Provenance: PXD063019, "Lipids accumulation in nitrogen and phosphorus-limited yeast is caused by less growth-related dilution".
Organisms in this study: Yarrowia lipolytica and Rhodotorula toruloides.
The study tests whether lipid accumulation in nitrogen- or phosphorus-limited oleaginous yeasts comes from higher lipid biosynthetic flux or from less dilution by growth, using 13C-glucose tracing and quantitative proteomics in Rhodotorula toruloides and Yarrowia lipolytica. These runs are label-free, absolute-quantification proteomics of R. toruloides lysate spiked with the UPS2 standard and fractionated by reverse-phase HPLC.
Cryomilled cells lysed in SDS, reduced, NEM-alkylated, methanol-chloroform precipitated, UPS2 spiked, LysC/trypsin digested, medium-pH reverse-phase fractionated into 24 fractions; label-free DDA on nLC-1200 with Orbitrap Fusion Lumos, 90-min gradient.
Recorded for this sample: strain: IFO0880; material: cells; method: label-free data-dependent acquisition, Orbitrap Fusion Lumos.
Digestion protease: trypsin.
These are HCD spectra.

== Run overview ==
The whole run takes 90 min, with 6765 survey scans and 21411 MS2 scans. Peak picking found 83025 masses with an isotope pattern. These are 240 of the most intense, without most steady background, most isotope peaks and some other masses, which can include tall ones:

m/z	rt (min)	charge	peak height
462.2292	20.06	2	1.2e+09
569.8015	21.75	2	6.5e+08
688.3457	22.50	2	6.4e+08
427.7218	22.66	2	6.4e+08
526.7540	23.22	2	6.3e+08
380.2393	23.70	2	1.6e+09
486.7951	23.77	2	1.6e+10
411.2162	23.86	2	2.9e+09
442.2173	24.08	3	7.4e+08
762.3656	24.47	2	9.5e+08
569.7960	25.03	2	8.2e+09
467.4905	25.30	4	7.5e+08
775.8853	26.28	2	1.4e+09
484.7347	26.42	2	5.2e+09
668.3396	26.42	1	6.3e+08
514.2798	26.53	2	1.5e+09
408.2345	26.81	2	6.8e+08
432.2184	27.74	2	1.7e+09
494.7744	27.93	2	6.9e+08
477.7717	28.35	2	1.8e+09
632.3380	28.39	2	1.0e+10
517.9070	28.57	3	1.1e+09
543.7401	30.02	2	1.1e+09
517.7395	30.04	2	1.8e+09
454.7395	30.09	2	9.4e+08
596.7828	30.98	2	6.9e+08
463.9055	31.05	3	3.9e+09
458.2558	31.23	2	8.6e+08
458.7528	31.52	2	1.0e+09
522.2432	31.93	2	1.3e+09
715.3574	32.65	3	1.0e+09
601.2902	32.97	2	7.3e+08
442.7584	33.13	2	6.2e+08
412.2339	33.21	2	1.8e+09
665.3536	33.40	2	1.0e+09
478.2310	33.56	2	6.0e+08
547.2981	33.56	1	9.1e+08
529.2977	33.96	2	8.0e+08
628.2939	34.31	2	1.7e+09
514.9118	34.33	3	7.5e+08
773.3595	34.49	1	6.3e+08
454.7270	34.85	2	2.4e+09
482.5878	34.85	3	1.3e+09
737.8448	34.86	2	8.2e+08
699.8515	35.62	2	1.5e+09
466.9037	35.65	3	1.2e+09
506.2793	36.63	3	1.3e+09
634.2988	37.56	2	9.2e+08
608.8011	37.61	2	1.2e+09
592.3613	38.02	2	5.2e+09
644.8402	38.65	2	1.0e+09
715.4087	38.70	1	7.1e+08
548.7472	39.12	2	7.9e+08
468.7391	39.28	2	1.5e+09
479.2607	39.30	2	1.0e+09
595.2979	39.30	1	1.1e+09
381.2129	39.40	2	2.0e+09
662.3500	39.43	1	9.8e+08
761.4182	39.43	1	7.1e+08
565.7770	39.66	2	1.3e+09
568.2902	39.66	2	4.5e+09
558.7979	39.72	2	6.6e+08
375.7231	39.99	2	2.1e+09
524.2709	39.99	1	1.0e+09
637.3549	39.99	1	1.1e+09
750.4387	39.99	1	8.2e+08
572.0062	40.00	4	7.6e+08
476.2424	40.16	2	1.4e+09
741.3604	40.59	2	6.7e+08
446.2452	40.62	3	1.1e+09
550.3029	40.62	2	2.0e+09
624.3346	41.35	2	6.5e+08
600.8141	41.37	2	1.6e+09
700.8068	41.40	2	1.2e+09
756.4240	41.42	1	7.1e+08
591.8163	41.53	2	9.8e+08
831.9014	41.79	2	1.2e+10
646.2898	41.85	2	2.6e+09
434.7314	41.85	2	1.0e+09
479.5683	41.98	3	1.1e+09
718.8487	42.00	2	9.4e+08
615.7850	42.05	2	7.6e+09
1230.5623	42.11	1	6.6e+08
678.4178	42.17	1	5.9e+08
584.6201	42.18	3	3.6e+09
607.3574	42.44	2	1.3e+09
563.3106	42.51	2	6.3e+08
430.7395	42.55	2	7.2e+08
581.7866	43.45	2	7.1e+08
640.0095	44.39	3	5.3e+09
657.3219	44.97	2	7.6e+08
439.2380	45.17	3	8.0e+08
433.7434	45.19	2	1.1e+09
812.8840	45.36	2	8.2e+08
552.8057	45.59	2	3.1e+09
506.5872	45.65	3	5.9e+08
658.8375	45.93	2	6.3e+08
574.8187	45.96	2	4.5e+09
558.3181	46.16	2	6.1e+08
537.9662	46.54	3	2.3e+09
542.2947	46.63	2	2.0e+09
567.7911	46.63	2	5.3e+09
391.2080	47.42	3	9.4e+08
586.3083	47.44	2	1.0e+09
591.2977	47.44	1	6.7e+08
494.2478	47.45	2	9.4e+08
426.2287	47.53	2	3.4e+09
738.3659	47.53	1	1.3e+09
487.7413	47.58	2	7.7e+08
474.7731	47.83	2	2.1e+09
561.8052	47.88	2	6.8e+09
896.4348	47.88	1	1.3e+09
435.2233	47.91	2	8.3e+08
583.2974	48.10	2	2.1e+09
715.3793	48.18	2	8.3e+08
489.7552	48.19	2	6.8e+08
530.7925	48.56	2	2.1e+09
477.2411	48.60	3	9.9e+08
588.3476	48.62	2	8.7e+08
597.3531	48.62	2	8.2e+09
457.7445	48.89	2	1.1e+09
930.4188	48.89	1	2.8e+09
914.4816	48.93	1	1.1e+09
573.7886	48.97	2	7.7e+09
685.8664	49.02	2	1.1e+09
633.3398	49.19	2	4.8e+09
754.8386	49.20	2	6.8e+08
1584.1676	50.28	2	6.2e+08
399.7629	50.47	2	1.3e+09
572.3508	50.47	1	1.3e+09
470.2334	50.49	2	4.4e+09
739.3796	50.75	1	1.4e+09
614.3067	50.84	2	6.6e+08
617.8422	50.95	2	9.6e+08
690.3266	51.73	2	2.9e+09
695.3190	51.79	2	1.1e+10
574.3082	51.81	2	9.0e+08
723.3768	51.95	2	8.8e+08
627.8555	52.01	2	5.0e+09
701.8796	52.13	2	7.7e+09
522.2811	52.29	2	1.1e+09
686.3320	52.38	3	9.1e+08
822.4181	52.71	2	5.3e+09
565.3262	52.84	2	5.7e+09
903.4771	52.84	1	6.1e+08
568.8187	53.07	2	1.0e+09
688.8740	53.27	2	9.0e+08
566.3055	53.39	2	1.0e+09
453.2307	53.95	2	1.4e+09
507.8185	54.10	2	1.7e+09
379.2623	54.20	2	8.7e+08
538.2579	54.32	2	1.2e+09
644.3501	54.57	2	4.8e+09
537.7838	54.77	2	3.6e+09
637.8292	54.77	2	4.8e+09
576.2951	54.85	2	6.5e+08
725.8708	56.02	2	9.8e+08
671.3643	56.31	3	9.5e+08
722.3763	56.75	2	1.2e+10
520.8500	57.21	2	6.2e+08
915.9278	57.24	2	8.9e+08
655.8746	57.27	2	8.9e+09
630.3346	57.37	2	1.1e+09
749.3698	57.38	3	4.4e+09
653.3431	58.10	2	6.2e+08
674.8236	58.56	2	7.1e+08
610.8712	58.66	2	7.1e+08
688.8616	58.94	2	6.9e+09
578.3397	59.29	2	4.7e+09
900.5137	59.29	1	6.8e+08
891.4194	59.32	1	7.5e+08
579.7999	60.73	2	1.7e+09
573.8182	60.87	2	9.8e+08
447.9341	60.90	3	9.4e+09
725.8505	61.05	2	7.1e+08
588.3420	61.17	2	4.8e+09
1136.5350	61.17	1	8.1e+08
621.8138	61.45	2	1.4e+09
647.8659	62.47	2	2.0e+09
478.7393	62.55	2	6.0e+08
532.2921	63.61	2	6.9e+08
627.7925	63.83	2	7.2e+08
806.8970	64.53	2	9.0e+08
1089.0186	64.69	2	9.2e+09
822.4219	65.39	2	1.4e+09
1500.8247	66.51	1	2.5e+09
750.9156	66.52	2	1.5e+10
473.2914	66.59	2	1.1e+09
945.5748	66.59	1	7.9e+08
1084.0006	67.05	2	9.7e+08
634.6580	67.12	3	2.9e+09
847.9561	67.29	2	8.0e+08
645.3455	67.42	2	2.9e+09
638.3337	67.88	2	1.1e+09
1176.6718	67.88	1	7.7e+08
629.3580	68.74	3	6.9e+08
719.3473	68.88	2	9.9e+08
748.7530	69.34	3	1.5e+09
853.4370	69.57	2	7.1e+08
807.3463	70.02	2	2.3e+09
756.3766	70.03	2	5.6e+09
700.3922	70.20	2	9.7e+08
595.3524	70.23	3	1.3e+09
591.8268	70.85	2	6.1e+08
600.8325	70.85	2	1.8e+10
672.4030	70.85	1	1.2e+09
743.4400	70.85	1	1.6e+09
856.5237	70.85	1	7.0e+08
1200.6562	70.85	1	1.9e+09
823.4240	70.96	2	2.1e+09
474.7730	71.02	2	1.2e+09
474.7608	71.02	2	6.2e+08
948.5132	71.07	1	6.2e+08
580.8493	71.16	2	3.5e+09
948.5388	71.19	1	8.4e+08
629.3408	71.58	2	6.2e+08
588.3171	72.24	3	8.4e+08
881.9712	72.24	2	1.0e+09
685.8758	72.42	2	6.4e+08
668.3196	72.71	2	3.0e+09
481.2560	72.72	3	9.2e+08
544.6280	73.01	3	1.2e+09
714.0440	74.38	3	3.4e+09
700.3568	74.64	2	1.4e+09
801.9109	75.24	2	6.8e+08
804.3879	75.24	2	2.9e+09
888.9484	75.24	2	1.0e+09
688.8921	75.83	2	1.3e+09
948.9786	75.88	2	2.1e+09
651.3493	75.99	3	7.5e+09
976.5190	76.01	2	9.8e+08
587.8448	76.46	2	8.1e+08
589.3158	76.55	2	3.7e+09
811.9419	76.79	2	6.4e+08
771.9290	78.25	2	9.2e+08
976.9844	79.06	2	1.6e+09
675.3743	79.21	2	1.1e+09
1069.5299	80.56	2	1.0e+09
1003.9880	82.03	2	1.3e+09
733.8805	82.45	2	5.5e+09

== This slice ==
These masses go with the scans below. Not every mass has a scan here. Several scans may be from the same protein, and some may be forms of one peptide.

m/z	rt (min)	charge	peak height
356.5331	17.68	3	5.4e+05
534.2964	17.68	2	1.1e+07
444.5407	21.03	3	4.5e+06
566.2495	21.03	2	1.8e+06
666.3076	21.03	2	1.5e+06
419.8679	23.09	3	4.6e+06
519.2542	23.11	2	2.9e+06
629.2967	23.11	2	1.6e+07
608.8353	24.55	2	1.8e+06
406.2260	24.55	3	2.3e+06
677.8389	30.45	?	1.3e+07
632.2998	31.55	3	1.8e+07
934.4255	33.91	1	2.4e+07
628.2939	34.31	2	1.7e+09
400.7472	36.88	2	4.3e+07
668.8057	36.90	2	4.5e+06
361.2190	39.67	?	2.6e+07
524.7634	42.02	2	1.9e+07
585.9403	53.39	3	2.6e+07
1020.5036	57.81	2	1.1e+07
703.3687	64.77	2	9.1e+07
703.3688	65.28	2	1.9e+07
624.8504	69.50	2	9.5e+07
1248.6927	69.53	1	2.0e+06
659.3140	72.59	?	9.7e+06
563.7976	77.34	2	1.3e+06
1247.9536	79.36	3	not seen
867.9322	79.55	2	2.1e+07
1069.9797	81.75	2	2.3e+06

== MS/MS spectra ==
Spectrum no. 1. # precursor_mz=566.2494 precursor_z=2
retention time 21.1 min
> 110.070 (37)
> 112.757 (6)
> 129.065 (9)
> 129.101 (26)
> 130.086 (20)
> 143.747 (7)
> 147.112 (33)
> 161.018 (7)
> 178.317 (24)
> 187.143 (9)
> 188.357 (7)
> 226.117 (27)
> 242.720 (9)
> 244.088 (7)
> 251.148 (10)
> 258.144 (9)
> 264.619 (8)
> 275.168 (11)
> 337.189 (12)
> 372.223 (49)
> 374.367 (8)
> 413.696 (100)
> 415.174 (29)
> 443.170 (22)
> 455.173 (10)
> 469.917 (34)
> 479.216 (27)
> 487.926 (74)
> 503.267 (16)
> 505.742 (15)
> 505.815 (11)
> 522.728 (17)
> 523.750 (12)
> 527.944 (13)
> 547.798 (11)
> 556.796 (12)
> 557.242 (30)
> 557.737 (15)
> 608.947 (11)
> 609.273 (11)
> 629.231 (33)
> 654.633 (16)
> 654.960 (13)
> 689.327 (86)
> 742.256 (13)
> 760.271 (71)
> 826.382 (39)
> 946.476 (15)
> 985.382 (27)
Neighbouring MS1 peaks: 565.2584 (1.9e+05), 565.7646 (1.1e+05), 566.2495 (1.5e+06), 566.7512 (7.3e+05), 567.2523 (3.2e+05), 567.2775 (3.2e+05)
Top hit: SSMHGEMPQK - 99%
Source protein: RNA helicase (RHTO0S_07e08218g, A0A061B629)
Labelled peaks: y1 at 147.11, y2 at 275.17, y3 at 372.22, y4 at 503.27, y6 at 689.33, y7 at 826.38, y7²⁺ at 413.70, y8²⁺ at 479.22, y9²⁺ at 522.73, b4 at 443.17, b6 at 629.23, b7 at 760.27, b9 at 985.38, y1-H2O at 129.10, y1-NH3 at 130.09, y2-NH3 at 258.14, b7-H2O at 742.26, a4 at 415.17, parent-H2O²⁺ at 557.24, parent-NH3²⁺ at 557.74, int PQ at 226.12, immonium H at 110.07

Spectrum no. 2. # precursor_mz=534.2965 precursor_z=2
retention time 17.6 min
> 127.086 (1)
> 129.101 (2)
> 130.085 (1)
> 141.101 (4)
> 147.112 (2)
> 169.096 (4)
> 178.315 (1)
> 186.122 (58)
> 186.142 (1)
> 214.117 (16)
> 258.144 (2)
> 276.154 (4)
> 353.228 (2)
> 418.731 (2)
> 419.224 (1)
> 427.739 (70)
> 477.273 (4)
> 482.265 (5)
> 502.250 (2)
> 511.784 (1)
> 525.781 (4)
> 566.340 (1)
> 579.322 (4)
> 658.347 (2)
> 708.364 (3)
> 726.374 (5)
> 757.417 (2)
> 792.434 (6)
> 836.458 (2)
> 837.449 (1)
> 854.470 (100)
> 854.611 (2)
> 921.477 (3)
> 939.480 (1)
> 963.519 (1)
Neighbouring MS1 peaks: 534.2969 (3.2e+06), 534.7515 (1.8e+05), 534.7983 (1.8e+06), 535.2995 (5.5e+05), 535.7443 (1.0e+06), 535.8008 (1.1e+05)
Top hit: NVPVRPEEK - 98%
Source protein: RNA helicase (AAT19DRAFT_11595, A0A2S9ZW09)
Labelled peaks: y1 at 147.11, y2 at 276.15, y4 at 502.25, y5 at 658.35, y6 at 757.42, y7 at 854.47, y7²⁺ at 427.74, y8²⁺ at 477.27, b2 at 214.12, b5 at 566.34, b7 at 792.43, b8 at 921.48, y1-H2O at 129.10, y1-NH3 at 130.09, y2-H2O at 258.14, y7-H2O at 836.46, y7-NH3 at 837.45, y7-H2O²⁺ at 418.73, y7-NH3²⁺ at 419.22, a2 at 186.12, parent-NH3²⁺ at 525.78, int PVR at 353.23, int PVRPE at 579.32, int PVRPEE at 708.36

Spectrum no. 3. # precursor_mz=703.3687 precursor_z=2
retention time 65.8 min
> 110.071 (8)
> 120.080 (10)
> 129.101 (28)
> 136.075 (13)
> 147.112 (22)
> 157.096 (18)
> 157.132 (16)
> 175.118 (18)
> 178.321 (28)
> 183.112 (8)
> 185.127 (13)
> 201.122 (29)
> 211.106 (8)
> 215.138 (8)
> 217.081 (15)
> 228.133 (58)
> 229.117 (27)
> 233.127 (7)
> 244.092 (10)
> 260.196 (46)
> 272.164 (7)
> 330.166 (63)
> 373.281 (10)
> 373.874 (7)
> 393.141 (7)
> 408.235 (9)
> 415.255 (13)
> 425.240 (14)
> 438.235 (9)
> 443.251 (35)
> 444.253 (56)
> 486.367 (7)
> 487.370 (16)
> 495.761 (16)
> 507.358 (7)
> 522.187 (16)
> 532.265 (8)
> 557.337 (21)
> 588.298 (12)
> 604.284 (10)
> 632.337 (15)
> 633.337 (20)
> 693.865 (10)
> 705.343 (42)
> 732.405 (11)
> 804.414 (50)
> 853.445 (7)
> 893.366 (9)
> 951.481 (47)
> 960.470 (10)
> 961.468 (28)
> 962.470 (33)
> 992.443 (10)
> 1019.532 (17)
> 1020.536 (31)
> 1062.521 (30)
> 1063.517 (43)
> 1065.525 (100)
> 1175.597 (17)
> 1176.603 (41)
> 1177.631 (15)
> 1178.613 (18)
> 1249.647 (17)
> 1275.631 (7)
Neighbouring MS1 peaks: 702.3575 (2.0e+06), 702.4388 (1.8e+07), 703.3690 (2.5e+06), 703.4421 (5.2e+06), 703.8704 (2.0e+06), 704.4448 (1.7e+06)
Top hit: GVAINFVTNDDLK - 99%
Source protein: RNA helicase (RHTO0S_07e08218g, A0A061B629)
Labelled peaks: y1 at 147.11, y2 at 260.20, y5 at 604.28, y6 at 705.34, y7 at 804.41, y8 at 951.48, y9 at 1065.53, y10 at 1178.61, y11 at 1249.65, b2 at 157.10, b3 at 228.13, b5-NH3 at 438.24, a2 at 129.10, immonium F at 120.08

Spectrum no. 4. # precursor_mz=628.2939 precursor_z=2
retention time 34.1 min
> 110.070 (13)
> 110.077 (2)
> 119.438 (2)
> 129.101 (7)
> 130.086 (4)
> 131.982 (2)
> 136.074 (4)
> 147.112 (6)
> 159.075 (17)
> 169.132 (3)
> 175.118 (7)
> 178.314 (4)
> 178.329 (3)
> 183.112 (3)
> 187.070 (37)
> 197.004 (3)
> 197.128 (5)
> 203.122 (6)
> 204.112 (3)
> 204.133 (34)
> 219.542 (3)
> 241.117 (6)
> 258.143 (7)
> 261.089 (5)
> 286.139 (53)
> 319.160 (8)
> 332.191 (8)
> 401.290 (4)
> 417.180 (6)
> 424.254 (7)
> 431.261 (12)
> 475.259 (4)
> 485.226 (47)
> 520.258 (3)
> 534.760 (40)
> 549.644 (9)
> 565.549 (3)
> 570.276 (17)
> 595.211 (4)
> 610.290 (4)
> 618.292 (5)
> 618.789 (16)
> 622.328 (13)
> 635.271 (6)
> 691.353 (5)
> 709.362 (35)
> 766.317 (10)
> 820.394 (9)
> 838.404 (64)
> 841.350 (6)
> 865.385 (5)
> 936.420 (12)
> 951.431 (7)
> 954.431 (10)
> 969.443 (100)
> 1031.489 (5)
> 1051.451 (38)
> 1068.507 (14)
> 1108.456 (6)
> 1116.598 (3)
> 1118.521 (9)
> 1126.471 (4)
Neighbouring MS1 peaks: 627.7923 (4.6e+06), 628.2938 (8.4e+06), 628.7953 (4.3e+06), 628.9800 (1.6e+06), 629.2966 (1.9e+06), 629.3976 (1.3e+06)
Top hit: DAVMESFRDGK picked at isotope +1 - 99%
Source protein: RNA helicase (RHTO0S_01e13058g, A0A061AER2)
Labelled peaks: y1 at 147.11, y2 at 204.13, y3 at 319.16, y4 at 475.26, y5 at 622.33, y6 at 709.36, y7 at 838.40, y8 at 969.44, y8²⁺ at 485.23, y9 at 1068.51, y9²⁺ at 534.76, y10²⁺ at 570.28, b2 at 187.07, b3 at 286.14, b4 at 417.18, b8 at 936.42, b9 at 1051.45, b10 at 1108.46, y1-H2O at 129.10, y1-NH3 at 130.09, y6-H2O at 691.35, y7-H2O at 820.39, y8-H2O at 951.43, a2 at 159.08, a3 at 258.14, parent-H2O²⁺ at 618.79, int ME at 261.09

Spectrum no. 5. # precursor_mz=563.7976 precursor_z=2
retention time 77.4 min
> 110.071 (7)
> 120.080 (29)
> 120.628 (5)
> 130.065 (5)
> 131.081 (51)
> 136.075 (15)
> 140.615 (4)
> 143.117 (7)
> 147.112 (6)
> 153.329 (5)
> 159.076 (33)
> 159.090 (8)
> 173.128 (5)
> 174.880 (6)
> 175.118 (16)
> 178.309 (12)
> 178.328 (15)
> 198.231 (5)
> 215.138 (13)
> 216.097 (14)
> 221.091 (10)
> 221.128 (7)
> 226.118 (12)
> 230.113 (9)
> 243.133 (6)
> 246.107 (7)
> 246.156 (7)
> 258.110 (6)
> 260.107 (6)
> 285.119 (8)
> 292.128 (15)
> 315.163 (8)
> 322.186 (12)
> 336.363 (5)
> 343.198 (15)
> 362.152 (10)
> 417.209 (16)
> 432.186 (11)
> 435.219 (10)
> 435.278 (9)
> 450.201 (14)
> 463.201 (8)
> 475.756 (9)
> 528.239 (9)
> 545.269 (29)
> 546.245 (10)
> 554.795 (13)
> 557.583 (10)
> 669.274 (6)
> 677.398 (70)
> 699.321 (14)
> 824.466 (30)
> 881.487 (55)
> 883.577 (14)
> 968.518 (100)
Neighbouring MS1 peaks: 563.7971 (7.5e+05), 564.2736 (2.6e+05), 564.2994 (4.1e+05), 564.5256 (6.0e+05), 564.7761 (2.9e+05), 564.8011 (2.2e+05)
Top hit: SASGFIELFR - 99%
Source protein: RNA helicase (AAT19DRAFT_11595, A0A2S9ZW09)
Labelled peaks: y1 at 175.12, y2 at 322.19, y3 at 435.28, y5 at 677.40, y6 at 824.47, y7 at 881.49, y8 at 968.52, b2 at 159.08, b3 at 246.11, b5 at 450.20, y8-H2O²⁺ at 475.76, b4-H2O at 285.12, b5-H2O at 432.19, b6-H2O at 545.27, a2 at 131.08, parent-H2O²⁺ at 554.80, int IE-CO at 215.14, int ASG at 216.10, int IE at 243.13, int SGF at 292.13, immonium F at 120.08

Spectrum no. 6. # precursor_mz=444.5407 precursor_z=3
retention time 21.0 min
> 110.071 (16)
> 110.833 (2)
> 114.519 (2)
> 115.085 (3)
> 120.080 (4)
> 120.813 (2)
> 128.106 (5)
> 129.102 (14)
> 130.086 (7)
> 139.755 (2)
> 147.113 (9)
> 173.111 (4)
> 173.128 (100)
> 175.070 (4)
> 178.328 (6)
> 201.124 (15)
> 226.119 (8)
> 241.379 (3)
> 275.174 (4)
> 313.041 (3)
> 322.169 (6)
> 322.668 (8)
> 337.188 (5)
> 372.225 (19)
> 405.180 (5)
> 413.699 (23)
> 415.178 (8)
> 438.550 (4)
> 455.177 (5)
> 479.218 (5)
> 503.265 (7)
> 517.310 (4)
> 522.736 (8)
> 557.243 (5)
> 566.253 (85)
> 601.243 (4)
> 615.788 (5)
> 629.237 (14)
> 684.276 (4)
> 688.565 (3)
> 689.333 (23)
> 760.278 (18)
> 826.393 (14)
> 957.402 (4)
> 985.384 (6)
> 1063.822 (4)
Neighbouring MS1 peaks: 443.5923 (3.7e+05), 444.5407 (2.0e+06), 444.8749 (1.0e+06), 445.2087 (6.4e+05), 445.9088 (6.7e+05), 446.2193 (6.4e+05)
Compared with scan 1, this peptide measures about 200.12 Da heavier. The two peak together, so the shorter may have broken off the longer in the ion source. Recurring here: that scan's y2, y3, y4, y6, y7, y7²⁺, y8²⁺ and y9²⁺.
Top hit: TVSSMHGEMPQK - 99%
Source protein: RNA helicase (RHTO0S_07e08218g, A0A061B629)
Labelled peaks: y1 at 147.11, y2 at 275.17, y3 at 372.23, y4 at 503.27, y6 at 689.33, y7 at 826.39, y7²⁺ at 413.70, y8²⁺ at 479.22, y9²⁺ at 522.74, y10²⁺ at 566.25, y11²⁺ at 615.79, b2 at 201.12, b8²⁺ at 415.18, y1-H2O at 129.10, y1-NH3 at 130.09, y7-NH3²⁺ at 405.18, y10-H2O²⁺ at 557.24, a2 at 173.13, int SS at 175.07, int PQ at 226.12, immonium H at 110.07

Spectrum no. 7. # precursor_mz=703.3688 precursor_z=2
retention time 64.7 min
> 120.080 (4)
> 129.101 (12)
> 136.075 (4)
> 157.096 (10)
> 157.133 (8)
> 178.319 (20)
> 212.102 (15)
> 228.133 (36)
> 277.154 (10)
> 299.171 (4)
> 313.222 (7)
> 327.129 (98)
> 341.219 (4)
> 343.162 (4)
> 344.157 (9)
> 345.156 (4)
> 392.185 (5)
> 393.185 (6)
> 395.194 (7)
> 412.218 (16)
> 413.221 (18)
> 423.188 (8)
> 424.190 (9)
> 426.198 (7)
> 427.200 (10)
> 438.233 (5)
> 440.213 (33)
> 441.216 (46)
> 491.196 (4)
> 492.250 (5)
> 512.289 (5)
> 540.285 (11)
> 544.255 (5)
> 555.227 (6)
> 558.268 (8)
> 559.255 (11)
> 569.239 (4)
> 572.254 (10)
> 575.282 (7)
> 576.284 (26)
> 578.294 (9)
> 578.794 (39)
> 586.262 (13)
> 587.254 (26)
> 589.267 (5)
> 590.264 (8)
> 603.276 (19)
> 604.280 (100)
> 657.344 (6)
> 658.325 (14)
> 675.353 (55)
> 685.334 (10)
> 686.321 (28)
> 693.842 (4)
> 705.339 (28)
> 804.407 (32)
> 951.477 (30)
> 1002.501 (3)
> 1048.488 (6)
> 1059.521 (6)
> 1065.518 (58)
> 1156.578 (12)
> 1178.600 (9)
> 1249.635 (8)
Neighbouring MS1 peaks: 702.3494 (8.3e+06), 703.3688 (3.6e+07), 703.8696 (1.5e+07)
Same precursor as scan 3. The peaks in common include scan 3's b2, b3, y6, y7, y8, y9, y10 and y11.
Top hit: GVAINFVTNDDLK - 99%
Source protein: RNA helicase (RHTO0S_07e08218g, A0A061B629)
Labelled peaks: y6 at 705.34, y7 at 804.41, y8 at 951.48, y9 at 1065.52, y10 at 1178.60, y11 at 1249.64, b2 at 157.10, b3 at 228.13, b4 at 341.22, y9-NH3 at 1048.49, b5-NH3 at 438.23, a2 at 129.10, a4 at 313.22, int AIN at 299.17, immonium F at 120.08

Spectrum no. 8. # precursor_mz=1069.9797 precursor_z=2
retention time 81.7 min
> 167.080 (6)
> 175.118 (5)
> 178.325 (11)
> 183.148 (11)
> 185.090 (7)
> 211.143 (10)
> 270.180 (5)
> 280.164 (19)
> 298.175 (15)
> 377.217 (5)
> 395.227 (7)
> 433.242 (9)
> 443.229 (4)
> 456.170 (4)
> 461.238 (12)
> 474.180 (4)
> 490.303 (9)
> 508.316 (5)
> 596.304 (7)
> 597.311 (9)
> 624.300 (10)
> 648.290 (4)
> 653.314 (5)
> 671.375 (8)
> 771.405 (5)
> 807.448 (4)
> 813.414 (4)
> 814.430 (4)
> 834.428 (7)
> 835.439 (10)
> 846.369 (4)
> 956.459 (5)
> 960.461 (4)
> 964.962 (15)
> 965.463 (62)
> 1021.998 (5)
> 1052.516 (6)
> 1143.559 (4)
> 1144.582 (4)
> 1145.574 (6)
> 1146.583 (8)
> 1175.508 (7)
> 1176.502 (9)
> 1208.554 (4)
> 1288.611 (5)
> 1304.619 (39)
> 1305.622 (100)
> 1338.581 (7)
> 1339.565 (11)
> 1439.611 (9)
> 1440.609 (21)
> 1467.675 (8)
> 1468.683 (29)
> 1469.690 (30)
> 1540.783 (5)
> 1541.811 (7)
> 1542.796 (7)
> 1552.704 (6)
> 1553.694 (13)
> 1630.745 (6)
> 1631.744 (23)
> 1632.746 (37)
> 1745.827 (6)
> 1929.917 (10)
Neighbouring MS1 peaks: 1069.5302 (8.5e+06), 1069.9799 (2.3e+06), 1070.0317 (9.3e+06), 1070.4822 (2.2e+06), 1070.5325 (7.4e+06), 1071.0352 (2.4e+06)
Top hit: ATADDILTYC[+125.0477]LADQEESR - 90%
Source protein: RNA helicase (AAT19DRAFT_11595, A0A2S9ZW09)
Labelled peaks: y1 at 175.12, y5 at 648.29, y9 at 1175.51, y10 at 1338.58, y11 at 1439.61, y12 at 1552.70, b5 at 474.18, b11 at 1305.62, b5-H2O at 456.17, y9 iso1 at 1176.50

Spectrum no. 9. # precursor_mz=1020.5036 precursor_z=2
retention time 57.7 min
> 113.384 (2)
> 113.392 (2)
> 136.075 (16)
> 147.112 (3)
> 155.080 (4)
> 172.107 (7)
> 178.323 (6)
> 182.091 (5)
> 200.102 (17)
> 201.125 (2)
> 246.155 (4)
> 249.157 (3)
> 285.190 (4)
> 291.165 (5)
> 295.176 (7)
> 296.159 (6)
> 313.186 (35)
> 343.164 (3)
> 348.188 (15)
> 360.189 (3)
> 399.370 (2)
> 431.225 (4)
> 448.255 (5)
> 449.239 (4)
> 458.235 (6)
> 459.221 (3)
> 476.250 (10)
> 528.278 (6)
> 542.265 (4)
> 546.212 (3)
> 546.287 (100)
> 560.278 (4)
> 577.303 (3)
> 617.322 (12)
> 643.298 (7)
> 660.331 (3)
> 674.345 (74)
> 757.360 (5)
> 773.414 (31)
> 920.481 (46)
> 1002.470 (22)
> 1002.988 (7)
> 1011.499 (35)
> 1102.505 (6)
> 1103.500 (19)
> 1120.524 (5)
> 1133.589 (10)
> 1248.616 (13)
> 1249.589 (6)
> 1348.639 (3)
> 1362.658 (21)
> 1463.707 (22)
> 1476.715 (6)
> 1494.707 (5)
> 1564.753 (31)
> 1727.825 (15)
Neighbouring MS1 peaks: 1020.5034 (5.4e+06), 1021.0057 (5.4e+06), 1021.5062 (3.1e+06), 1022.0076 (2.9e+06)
Top hit: QALYTTNDNVFVGAPTGSGK - 99%
Source protein: RNA helicase (AAT19DRAFT_11595, A0A2S9ZW09)
Labelled peaks: y1 at 147.11, y3 at 291.17, y4 at 348.19, y5 at 449.24, y6 at 546.29, y7 at 617.32, y8 at 674.35, y9 at 773.41, y10 at 920.48, y12 at 1133.59, y13 at 1248.62, y14 at 1362.66, y15 at 1463.71, y16 at 1564.75, y17 at 1727.83, b2 at 200.10, b3 at 313.19, b4 at 476.25, b10 at 1120.52, b14 at 1494.71, y5-H2O at 431.23, y6-H2O at 528.28, b2-H2O at 182.09, b3-H2O at 295.18, b3-NH3 at 296.16, b4-H2O at 458.24, b4-NH3 at 459.22, b6-H2O at 660.33, b10-H2O at 1102.51, b10-NH3 at 1103.50, b11-H2O at 1249.59, b12-H2O at 1348.64, b14-H2O at 1476.72, a2 at 172.11, a3 at 285.19, a4 at 448.26, parent-H2O²⁺ at 1011.50, immonium Y at 136.08

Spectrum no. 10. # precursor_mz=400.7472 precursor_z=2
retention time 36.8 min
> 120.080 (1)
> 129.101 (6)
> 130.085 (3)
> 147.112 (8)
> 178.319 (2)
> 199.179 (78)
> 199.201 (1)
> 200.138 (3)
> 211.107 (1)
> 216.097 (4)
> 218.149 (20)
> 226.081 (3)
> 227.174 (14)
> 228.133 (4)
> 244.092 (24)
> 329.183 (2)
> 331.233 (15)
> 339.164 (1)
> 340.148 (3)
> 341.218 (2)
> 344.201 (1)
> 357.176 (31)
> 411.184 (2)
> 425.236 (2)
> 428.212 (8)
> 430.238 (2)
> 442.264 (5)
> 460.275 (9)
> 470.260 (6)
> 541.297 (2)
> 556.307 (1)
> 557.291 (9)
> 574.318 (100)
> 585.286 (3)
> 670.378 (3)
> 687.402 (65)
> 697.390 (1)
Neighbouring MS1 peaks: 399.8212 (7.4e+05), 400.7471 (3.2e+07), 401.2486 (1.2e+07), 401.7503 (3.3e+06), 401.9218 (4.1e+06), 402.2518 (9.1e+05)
Top hit: ILNELAK - 80%; LLNEIAK - 10%
Source protein: RNA helicase (AAT19DRAFT_11595, A0A2S9ZW09)
Labelled peaks, assuming the first: y1 at 147.11, y2 at 218.15, y3 at 331.23, y4 at 460.28, y5 at 574.32, y6 at 687.40, y6²⁺ at 344.20, b2 at 227.17, b3 at 341.22, b4 at 470.26, y1-H2O at 129.10, y1-NH3 at 130.09, y2-H2O at 200.14, y4-H2O at 442.26, y5-H2O at 556.31, y5-NH3 at 557.29, y6-NH3 at 670.38, a2 at 199.18, int NE-CO at 216.10, int NE-H2O at 226.08, int LN at 228.13, int NE at 244.09, int LNE-H2O at 339.16, int LNE at 357.18, int NELA at 428.21

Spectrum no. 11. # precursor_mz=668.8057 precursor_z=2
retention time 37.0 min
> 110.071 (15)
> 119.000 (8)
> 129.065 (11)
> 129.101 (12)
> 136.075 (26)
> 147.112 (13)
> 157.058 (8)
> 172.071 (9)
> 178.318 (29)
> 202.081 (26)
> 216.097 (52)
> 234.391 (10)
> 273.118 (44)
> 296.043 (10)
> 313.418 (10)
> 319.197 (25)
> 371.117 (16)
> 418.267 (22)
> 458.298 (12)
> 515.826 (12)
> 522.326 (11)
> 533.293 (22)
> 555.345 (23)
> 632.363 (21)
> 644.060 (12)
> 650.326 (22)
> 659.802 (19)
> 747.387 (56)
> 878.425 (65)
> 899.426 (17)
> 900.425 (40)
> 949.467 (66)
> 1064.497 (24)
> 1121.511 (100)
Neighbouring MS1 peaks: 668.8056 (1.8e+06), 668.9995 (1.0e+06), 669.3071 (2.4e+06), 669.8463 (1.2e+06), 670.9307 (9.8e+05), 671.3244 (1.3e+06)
Top hit: TNGDAMDVDVATK - 99%
Source protein: RNA helicase (AAT19DRAFT_11595, A0A2S9ZW09)
Labelled peaks: y1 at 147.11, y3 at 319.20, y4 at 418.27, y5 at 533.29, y6 at 632.36, y7 at 747.39, y8 at 878.43, y9 at 949.47, y10 at 1064.50, y11 at 1121.51, b2 at 216.10, b3 at 273.12, y1-H2O at 129.10, b4-NH3 at 371.12, parent-H2O²⁺ at 659.80, int NG at 172.07

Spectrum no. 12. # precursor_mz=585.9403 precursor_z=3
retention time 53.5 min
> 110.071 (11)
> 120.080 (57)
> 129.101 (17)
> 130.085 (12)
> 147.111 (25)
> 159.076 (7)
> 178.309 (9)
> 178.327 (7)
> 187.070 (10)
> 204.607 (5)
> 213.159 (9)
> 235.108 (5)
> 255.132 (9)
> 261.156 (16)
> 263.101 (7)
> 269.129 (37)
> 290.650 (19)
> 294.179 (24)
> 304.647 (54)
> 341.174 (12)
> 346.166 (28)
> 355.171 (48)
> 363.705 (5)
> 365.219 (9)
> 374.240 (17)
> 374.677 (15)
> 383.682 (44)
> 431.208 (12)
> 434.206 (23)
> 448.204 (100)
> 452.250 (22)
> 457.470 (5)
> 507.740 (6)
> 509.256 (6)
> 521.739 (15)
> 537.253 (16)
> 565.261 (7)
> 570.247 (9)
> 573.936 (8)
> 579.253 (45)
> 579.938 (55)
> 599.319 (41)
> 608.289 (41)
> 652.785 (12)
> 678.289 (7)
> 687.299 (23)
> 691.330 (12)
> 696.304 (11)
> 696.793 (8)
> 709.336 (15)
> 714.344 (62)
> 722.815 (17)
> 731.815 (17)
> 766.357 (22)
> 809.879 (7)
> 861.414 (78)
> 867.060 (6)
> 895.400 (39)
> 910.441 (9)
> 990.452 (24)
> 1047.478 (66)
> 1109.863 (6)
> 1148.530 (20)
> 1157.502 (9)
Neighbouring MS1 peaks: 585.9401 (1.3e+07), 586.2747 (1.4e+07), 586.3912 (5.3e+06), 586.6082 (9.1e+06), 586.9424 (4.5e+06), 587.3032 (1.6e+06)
Top hit: HRNEATGEFDFSAFK - 99%
Source protein: RNA helicase (AAT19DRAFT_11595, A0A2S9ZW09)
Labelled peaks: y1 at 147.11, y2 at 294.18, y3 at 365.22, y4 at 452.25, y5 at 599.32, y6 at 714.34, y7 at 861.41, y7²⁺ at 431.21, y8 at 990.45, y9 at 1047.48, y10 at 1148.53, y14²⁺ at 809.88, b3²⁺ at 204.61, b4 at 537.25, b4²⁺ at 269.13, b5 at 608.29, b5²⁺ at 304.65, b6 at 709.34, b6²⁺ at 355.17, b7 at 766.36, b7²⁺ at 383.68, b8 at 895.40, b8²⁺ at 448.20, b9²⁺ at 521.74, b10 at 1157.50, b10²⁺ at 579.25, b11²⁺ at 652.79, b12²⁺ at 696.30, b13²⁺ at 731.82, y1-H2O at 129.10, y1-NH3 at 130.09, b6-H2O at 691.33, b6-H2O²⁺ at 346.17, b7-H2O²⁺ at 374.68, b10-H2O²⁺ at 570.25, b12-H2O²⁺ at 687.30, b13-H2O²⁺ at 722.82, a4 at 509.26, parent-H2O³⁺ at 579.94, int TG at 159.08, int GE at 187.07, int FS at 235.11, int FD at 263.10, immonium H at 110.07, immonium F at 120.08

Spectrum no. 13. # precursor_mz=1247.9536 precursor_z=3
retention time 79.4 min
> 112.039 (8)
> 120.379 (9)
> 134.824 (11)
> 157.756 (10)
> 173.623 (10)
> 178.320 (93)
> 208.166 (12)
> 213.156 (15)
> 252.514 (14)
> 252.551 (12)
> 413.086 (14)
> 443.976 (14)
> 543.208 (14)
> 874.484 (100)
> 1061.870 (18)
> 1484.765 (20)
Top hit: not identified

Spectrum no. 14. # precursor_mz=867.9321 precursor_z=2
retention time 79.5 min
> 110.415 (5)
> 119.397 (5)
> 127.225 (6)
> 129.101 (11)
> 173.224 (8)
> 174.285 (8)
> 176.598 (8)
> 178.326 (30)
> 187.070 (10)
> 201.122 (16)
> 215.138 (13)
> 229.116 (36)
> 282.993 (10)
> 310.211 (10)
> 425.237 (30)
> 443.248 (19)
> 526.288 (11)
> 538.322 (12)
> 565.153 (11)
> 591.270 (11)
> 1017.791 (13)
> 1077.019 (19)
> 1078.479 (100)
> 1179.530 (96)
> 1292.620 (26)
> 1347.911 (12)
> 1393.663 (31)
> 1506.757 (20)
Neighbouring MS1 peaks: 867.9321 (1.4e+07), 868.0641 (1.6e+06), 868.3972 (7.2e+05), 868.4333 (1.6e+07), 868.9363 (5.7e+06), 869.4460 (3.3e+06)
Top hit: VELTITPDFQWEEK - 90%
Source protein: RNA helicase (AAT19DRAFT_11595, A0A2S9ZW09)
Labelled peaks: y4 at 591.27, y8 at 1078.48, y9 at 1179.53, y10 at 1292.62, y11 at 1393.66, y12 at 1506.76, b2 at 229.12, b4 at 443.25, y1-H2O at 129.10, b4-H2O at 425.24, b5-H2O at 538.32, a2 at 201.12, int LT at 215.14

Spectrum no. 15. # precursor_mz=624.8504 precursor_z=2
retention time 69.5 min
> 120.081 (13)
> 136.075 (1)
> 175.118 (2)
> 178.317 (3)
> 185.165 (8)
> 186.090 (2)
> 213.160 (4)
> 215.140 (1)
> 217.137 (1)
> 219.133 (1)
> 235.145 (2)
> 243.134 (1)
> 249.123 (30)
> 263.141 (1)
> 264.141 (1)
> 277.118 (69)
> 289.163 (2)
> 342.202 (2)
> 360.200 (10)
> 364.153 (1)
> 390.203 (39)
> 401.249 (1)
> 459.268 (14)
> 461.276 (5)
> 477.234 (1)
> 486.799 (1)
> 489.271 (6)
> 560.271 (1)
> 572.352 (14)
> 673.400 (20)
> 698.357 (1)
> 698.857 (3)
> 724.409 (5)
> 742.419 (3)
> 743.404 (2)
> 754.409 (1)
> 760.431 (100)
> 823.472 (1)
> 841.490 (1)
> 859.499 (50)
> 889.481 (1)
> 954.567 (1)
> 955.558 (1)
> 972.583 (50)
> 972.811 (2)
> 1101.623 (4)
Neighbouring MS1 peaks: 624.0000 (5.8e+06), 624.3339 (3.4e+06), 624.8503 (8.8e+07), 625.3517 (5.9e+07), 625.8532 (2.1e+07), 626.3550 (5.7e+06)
Top hit: FELVSTLVANR - 99%
Source protein: RNA helicase (AAT19DRAFT_11595, A0A2S9ZW09)
Labelled peaks: y1 at 175.12, y2 at 289.16, y3 at 360.20, y4 at 459.27, y5 at 572.35, y6 at 673.40, y7 at 760.43, y8 at 859.50, y9 at 972.58, y9²⁺ at 486.80, y10 at 1101.62, b2 at 277.12, b3 at 390.20, b4 at 489.27, y7-H2O at 742.42, y7-NH3 at 743.40, y8-H2O at 841.49, y9-H2O at 954.57, y9-NH3 at 955.56, a2 at 249.12, a4 at 461.28, int LV-CO at 185.17, int LV at 213.16, int TL at 215.14, int EL at 243.13, int ELV at 342.20, immonium F at 120.08

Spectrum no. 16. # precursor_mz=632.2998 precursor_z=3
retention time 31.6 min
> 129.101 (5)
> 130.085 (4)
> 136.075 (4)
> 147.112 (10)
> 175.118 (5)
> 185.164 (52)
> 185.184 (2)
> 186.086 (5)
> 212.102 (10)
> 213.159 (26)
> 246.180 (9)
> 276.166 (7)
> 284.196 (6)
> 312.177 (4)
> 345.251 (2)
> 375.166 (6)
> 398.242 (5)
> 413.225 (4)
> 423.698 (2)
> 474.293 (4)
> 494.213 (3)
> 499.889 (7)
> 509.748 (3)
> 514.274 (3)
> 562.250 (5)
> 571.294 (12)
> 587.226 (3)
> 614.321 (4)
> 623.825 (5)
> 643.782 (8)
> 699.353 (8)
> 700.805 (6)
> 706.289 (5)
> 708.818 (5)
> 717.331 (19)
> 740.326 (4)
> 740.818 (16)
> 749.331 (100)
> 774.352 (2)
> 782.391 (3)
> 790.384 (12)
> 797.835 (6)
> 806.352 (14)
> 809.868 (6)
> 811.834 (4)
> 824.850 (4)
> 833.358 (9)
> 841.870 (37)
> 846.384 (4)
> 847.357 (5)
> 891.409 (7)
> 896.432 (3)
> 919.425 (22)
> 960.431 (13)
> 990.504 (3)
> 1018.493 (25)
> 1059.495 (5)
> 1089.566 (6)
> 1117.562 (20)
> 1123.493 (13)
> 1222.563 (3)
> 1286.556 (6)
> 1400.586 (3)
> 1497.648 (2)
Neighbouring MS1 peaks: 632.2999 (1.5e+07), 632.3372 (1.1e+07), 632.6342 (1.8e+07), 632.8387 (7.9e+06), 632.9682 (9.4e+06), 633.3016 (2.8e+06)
Top hit: LVANPNYYNM[+15.9949]QGTTHR - 99%
Source protein: RNA helicase (AAT19DRAFT_11595, A0A2S9ZW09)
Labelled peaks: y1 at 175.12, y2 at 312.18, y3 at 413.23, y4 at 514.27, y5 at 571.29, y6 at 699.35, y7 at 846.38, y7²⁺ at 423.70, y8 at 960.43, y9 at 1123.49, y9²⁺ at 562.25, y10 at 1286.56, y10²⁺ at 643.78, y11²⁺ at 700.81, y12 at 1497.65, y12²⁺ at 749.33, y13²⁺ at 806.35, y14²⁺ at 841.87, y15²⁺ at 891.41, b2 at 213.16, b3 at 284.20, b4 at 398.24, y7-CH4SO at 782.39, y8-CH4SO at 896.43, y9-CH4SO at 1059.50, y10-CH4SO at 1222.56, y12-CH4SO²⁺ at 717.33, y12-H2O²⁺ at 740.33, y12-NH3²⁺ at 740.82, y13-CH4SO²⁺ at 774.35, y13-NH3²⁺ at 797.84, y14-CH4SO²⁺ at 809.87, y14-NH3²⁺ at 833.36, a2 at 185.16, int AN at 186.09, int NP at 212.10, int PNY at 375.17, immonium Y at 136.08
Further peaks fit a co-eluting peptide: RIQYGGDEVVK (2+), giving y1 at 147.11, y2 at 246.18, y3 at 345.25, y4 at 474.29, b7 at 790.38, b8 at 919.43, b9 at 1018.49, b10 at 1117.56

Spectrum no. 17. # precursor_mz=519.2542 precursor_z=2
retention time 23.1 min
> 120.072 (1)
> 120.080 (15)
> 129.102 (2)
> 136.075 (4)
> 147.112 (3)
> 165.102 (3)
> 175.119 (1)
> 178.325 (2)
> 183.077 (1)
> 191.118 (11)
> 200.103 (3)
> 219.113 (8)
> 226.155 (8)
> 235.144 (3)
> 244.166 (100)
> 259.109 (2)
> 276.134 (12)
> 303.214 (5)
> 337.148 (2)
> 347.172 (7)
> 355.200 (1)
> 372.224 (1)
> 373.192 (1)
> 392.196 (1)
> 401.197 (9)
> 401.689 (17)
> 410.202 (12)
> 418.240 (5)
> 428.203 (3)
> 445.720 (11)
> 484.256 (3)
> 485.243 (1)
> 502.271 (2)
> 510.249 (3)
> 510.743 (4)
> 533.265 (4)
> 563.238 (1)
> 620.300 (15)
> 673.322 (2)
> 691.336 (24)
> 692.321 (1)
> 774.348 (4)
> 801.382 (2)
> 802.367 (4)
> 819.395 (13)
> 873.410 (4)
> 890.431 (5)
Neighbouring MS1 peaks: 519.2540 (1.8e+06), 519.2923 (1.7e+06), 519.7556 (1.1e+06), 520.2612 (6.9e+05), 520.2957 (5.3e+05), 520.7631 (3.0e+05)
Top hit: FAQASDDRK - 99%
Source protein: BY PROTMAP: gi|647400664|emb|CDR46331.1| RHTO0S12e03180g1_1 [Rhodosporidium toruloides] (FGENESH: predicted gene_14.133, A0A0K3CPV3)
Labelled peaks: y1 at 147.11, y2 at 303.21, y3 at 418.24, y4 at 533.27, y5 at 620.30, y6 at 691.34, y7 at 819.40, y7²⁺ at 410.20, y8 at 890.43, y8²⁺ at 445.72, b2 at 219.11, b3 at 347.17, y1-H2O at 129.10, y6-H2O at 673.32, y7-H2O at 801.38, y7-NH3 at 802.37, y7-H2O²⁺ at 401.20, y7-NH3²⁺ at 401.69, y8-NH3 at 873.41, a2 at 191.12, parent-H2O²⁺ at 510.25, parent-NH3²⁺ at 510.74, int AQ at 200.10, immonium F at 120.08

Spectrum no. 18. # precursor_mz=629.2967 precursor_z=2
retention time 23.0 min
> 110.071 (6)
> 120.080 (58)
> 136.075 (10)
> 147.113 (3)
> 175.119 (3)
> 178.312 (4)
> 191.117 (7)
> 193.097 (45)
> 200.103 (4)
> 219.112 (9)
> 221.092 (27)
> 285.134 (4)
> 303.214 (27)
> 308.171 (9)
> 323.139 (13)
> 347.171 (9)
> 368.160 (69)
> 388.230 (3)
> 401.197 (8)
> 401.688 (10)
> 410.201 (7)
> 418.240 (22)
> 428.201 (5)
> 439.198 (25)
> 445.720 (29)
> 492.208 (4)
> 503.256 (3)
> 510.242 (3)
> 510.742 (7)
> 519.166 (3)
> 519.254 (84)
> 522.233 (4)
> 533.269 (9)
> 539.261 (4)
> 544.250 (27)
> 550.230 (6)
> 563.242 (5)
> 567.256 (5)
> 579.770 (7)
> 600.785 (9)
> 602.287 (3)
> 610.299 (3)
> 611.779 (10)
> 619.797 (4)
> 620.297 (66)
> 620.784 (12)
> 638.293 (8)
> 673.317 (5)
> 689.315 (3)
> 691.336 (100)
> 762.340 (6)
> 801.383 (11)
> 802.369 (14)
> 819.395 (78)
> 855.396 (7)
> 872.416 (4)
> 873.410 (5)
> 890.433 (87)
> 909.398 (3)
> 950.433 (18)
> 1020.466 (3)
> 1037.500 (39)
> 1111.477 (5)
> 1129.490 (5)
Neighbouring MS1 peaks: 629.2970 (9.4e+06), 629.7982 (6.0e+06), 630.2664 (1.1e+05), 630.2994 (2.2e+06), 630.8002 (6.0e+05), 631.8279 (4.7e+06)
Compared with scan 17, the neutral mass is about 220.09 Da heavier. The two peak together, so the shorter may have broken off the longer in the ion source. Recurring here: scan 17's y3, y4, y5, y6, y7, y7²⁺, y8 and y8²⁺. Moved by the same mass: scan 17's b2 to 439.20 (b4 here), b3 to 567.26 (b5 here).
Top hit: GYFAQASDDRK - 99%
Source protein: BY PROTMAP: gi|647400664|emb|CDR46331.1| RHTO0S12e03180g1_1 [Rhodosporidium toruloides] (FGENESH: predicted gene_14.133, A0A0K3CPV3)
Labelled peaks: y1 at 147.11, y2 at 303.21, y3 at 418.24, y4 at 533.27, y5 at 620.30, y6 at 691.34, y7 at 819.40, y7²⁺ at 410.20, y8 at 890.43, y8²⁺ at 445.72, y9 at 1037.50, y9²⁺ at 519.25, y10²⁺ at 600.79, b2 at 221.09, b3 at 368.16, b4 at 439.20, b5 at 567.26, b6 at 638.29, b10 at 1111.48, y5-H2O at 602.29, y7-H2O at 801.38, y7-NH3 at 802.37, y7-H2O²⁺ at 401.20, y7-NH3²⁺ at 401.69, y8-H2O at 872.42, y8-NH3 at 873.41, y9-NH3 at 1020.47, y9-NH3²⁺ at 510.74, b5-NH3 at 550.23, a2 at 193.10, a5 at 539.26, a6 at 610.30, parent-NH3²⁺ at 620.78, int FA-CO at 191.12, int AQ at 200.10, int FA at 219.11, int FAQ at 347.17, immonium F at 120.08, immonium Y at 136.08

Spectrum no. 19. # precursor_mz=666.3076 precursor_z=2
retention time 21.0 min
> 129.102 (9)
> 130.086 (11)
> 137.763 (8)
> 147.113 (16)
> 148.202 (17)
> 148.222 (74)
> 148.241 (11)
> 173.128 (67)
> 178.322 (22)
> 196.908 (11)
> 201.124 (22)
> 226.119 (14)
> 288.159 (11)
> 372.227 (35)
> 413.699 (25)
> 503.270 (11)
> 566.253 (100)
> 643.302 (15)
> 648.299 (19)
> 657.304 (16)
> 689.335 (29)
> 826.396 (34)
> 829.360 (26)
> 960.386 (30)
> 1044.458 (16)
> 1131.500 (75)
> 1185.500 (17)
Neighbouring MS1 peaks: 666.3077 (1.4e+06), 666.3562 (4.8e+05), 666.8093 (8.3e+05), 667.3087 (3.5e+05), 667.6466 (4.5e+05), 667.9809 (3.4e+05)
The same neutral mass as scan 6, in a different charge state and at about the same time. Shared peaks include that scan's b2, y1, y3, y4, y6, y7, y7²⁺ and y10²⁺.
Top hit: TVSSMHGEMPQK - 99%
Source protein: RNA helicase (RHTO0S_07e08218g, A0A061B629)
Labelled peaks: y1 at 147.11, y3 at 372.23, y4 at 503.27, y6 at 689.34, y7 at 826.40, y7²⁺ at 413.70, y9 at 1044.46, y10 at 1131.50, y10²⁺ at 566.25, b2 at 201.12, b3 at 288.16, b6 at 643.30, b8 at 829.36, b9 at 960.39, b11 at 1185.50, y1-H2O at 129.10, y1-NH3 at 130.09, a2 at 173.13, parent-H2O²⁺ at 657.30, int PQ at 226.12

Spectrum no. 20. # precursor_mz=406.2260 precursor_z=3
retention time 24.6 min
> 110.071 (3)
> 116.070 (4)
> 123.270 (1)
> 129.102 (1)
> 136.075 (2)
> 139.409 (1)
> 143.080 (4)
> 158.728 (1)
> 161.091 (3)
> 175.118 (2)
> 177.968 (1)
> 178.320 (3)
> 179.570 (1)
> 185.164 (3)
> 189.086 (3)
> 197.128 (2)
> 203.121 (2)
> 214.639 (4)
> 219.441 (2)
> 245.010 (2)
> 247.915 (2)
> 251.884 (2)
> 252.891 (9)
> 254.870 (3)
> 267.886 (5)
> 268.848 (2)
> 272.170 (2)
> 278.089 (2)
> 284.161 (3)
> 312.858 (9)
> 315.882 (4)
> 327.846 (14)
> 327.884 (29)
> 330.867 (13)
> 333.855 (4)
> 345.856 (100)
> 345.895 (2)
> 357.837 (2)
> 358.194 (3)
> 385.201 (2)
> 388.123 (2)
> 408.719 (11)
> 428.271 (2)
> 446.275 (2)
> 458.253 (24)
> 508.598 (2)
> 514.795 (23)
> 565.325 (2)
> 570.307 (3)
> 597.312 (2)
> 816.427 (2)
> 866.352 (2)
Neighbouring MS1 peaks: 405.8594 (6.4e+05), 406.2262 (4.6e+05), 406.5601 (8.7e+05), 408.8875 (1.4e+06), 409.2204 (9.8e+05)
Top hit: STLVTTADRPR - 99%
Source protein: RNA helicase (AAT19DRAFT_11595, A0A2S9ZW09)
Labelled peaks: y1 at 175.12, y2 at 272.17, y3 at 428.27, y3²⁺ at 214.64, y6²⁺ at 358.19, y7 at 816.43, y7²⁺ at 408.72, y8²⁺ at 458.25, y9²⁺ at 514.80, y10²⁺ at 565.33, b2 at 189.09, y5-NH3 at 597.31, b3-H2O at 284.16, a2 at 161.09

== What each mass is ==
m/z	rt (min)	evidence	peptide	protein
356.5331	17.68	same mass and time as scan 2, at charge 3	NVPVRPEEK	RNA helicase (A0A2S9ZW09)
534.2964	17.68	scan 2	NVPVRPEEK	RNA helicase (A0A2S9ZW09)
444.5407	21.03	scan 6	TVSSMHGEMPQK	RNA helicase (A0A061B629)
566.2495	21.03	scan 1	SSMHGEMPQK	RNA helicase (A0A061B629)
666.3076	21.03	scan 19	TVSSMHGEMPQK	RNA helicase (A0A061B629)
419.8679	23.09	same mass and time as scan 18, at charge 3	GYFAQASDDRK	BY PROTMAP: gi|647400664|emb|CDR46331.1| RHTO0S12e03180g1_1 [Rhodosporidium toruloides] (A0A0K3CPV3)
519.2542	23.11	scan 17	FAQASDDRK	BY PROTMAP: gi|647400664|emb|CDR46331.1| RHTO0S12e03180g1_1 [Rhodosporidium toruloides] (A0A0K3CPV3)
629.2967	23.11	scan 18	GYFAQASDDRK	BY PROTMAP: gi|647400664|emb|CDR46331.1| RHTO0S12e03180g1_1 [Rhodosporidium toruloides] (A0A0K3CPV3)
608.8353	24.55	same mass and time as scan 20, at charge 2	STLVTTADRPR	RNA helicase (A0A2S9ZW09)
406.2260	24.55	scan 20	STLVTTADRPR	RNA helicase (A0A2S9ZW09)
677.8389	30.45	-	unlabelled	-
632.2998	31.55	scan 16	LVANPNYYNM[+15.9949]QGTTHR	RNA helicase (A0A2S9ZW09)
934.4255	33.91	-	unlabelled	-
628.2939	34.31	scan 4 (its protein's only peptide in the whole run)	DAVMESFRDGK picked at isotope +1	RNA helicase (A0A061AER2) (rests on one peptide)
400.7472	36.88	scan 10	ILNELAK (I or L uncertain)	RNA helicase (A0A2S9ZW09)
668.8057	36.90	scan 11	TNGDAMDVDVATK	RNA helicase (A0A2S9ZW09)
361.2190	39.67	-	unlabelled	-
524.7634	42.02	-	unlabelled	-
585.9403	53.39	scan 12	HRNEATGEFDFSAFK	RNA helicase (A0A2S9ZW09)
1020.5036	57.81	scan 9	QALYTTNDNVFVGAPTGSGK	RNA helicase (A0A2S9ZW09)
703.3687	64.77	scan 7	GVAINFVTNDDLK	RNA helicase (A0A061B629)
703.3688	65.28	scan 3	GVAINFVTNDDLK	RNA helicase (A0A061B629)
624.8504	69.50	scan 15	FELVSTLVANR	RNA helicase (A0A2S9ZW09)
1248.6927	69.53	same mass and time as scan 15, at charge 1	FELVSTLVANR	RNA helicase (A0A2S9ZW09)
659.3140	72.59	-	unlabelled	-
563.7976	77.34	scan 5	SASGFIELFR	RNA helicase (A0A2S9ZW09)
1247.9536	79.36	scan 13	unlabelled	-
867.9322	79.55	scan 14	VELTITPDFQWEEK	RNA helicase (A0A2S9ZW09)
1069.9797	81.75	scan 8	ATADDILTYC[+125.0477]LADQEESR	RNA helicase (A0A2S9ZW09)

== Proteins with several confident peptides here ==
- Scans 1, 3, 6, 7 and 19: 3 peptides of RNA helicase (RHTO0S_07e08218g, A0A061B629). These scans cover residues 288-299 and 360-372 of its 396 residues.
- Scans 2, 5, 8, 9, 10, 11, 12, 14, 15, 16 and 20: 11 peptides of RNA helicase (AAT19DRAFT_11595, A0A2S9ZW09). These scans cover residues 17-27, 361-371, 416-428, 559-580, 1050-1059, 1069-1077, 1243-1256, 1379-1398, 1614-1631 and 1812-1827 of its 2195 residues.
- Scans 17 and 18: 2 peptides of BY PROTMAP: gi|647400664|emb|CDR46331.1| RHTO0S12e03180g1_1 [Rhodosporidium toruloides] (FGENESH: predicted gene_14.133, A0A0K3CPV3). These scans cover residues 831-841 of its 1032 residues.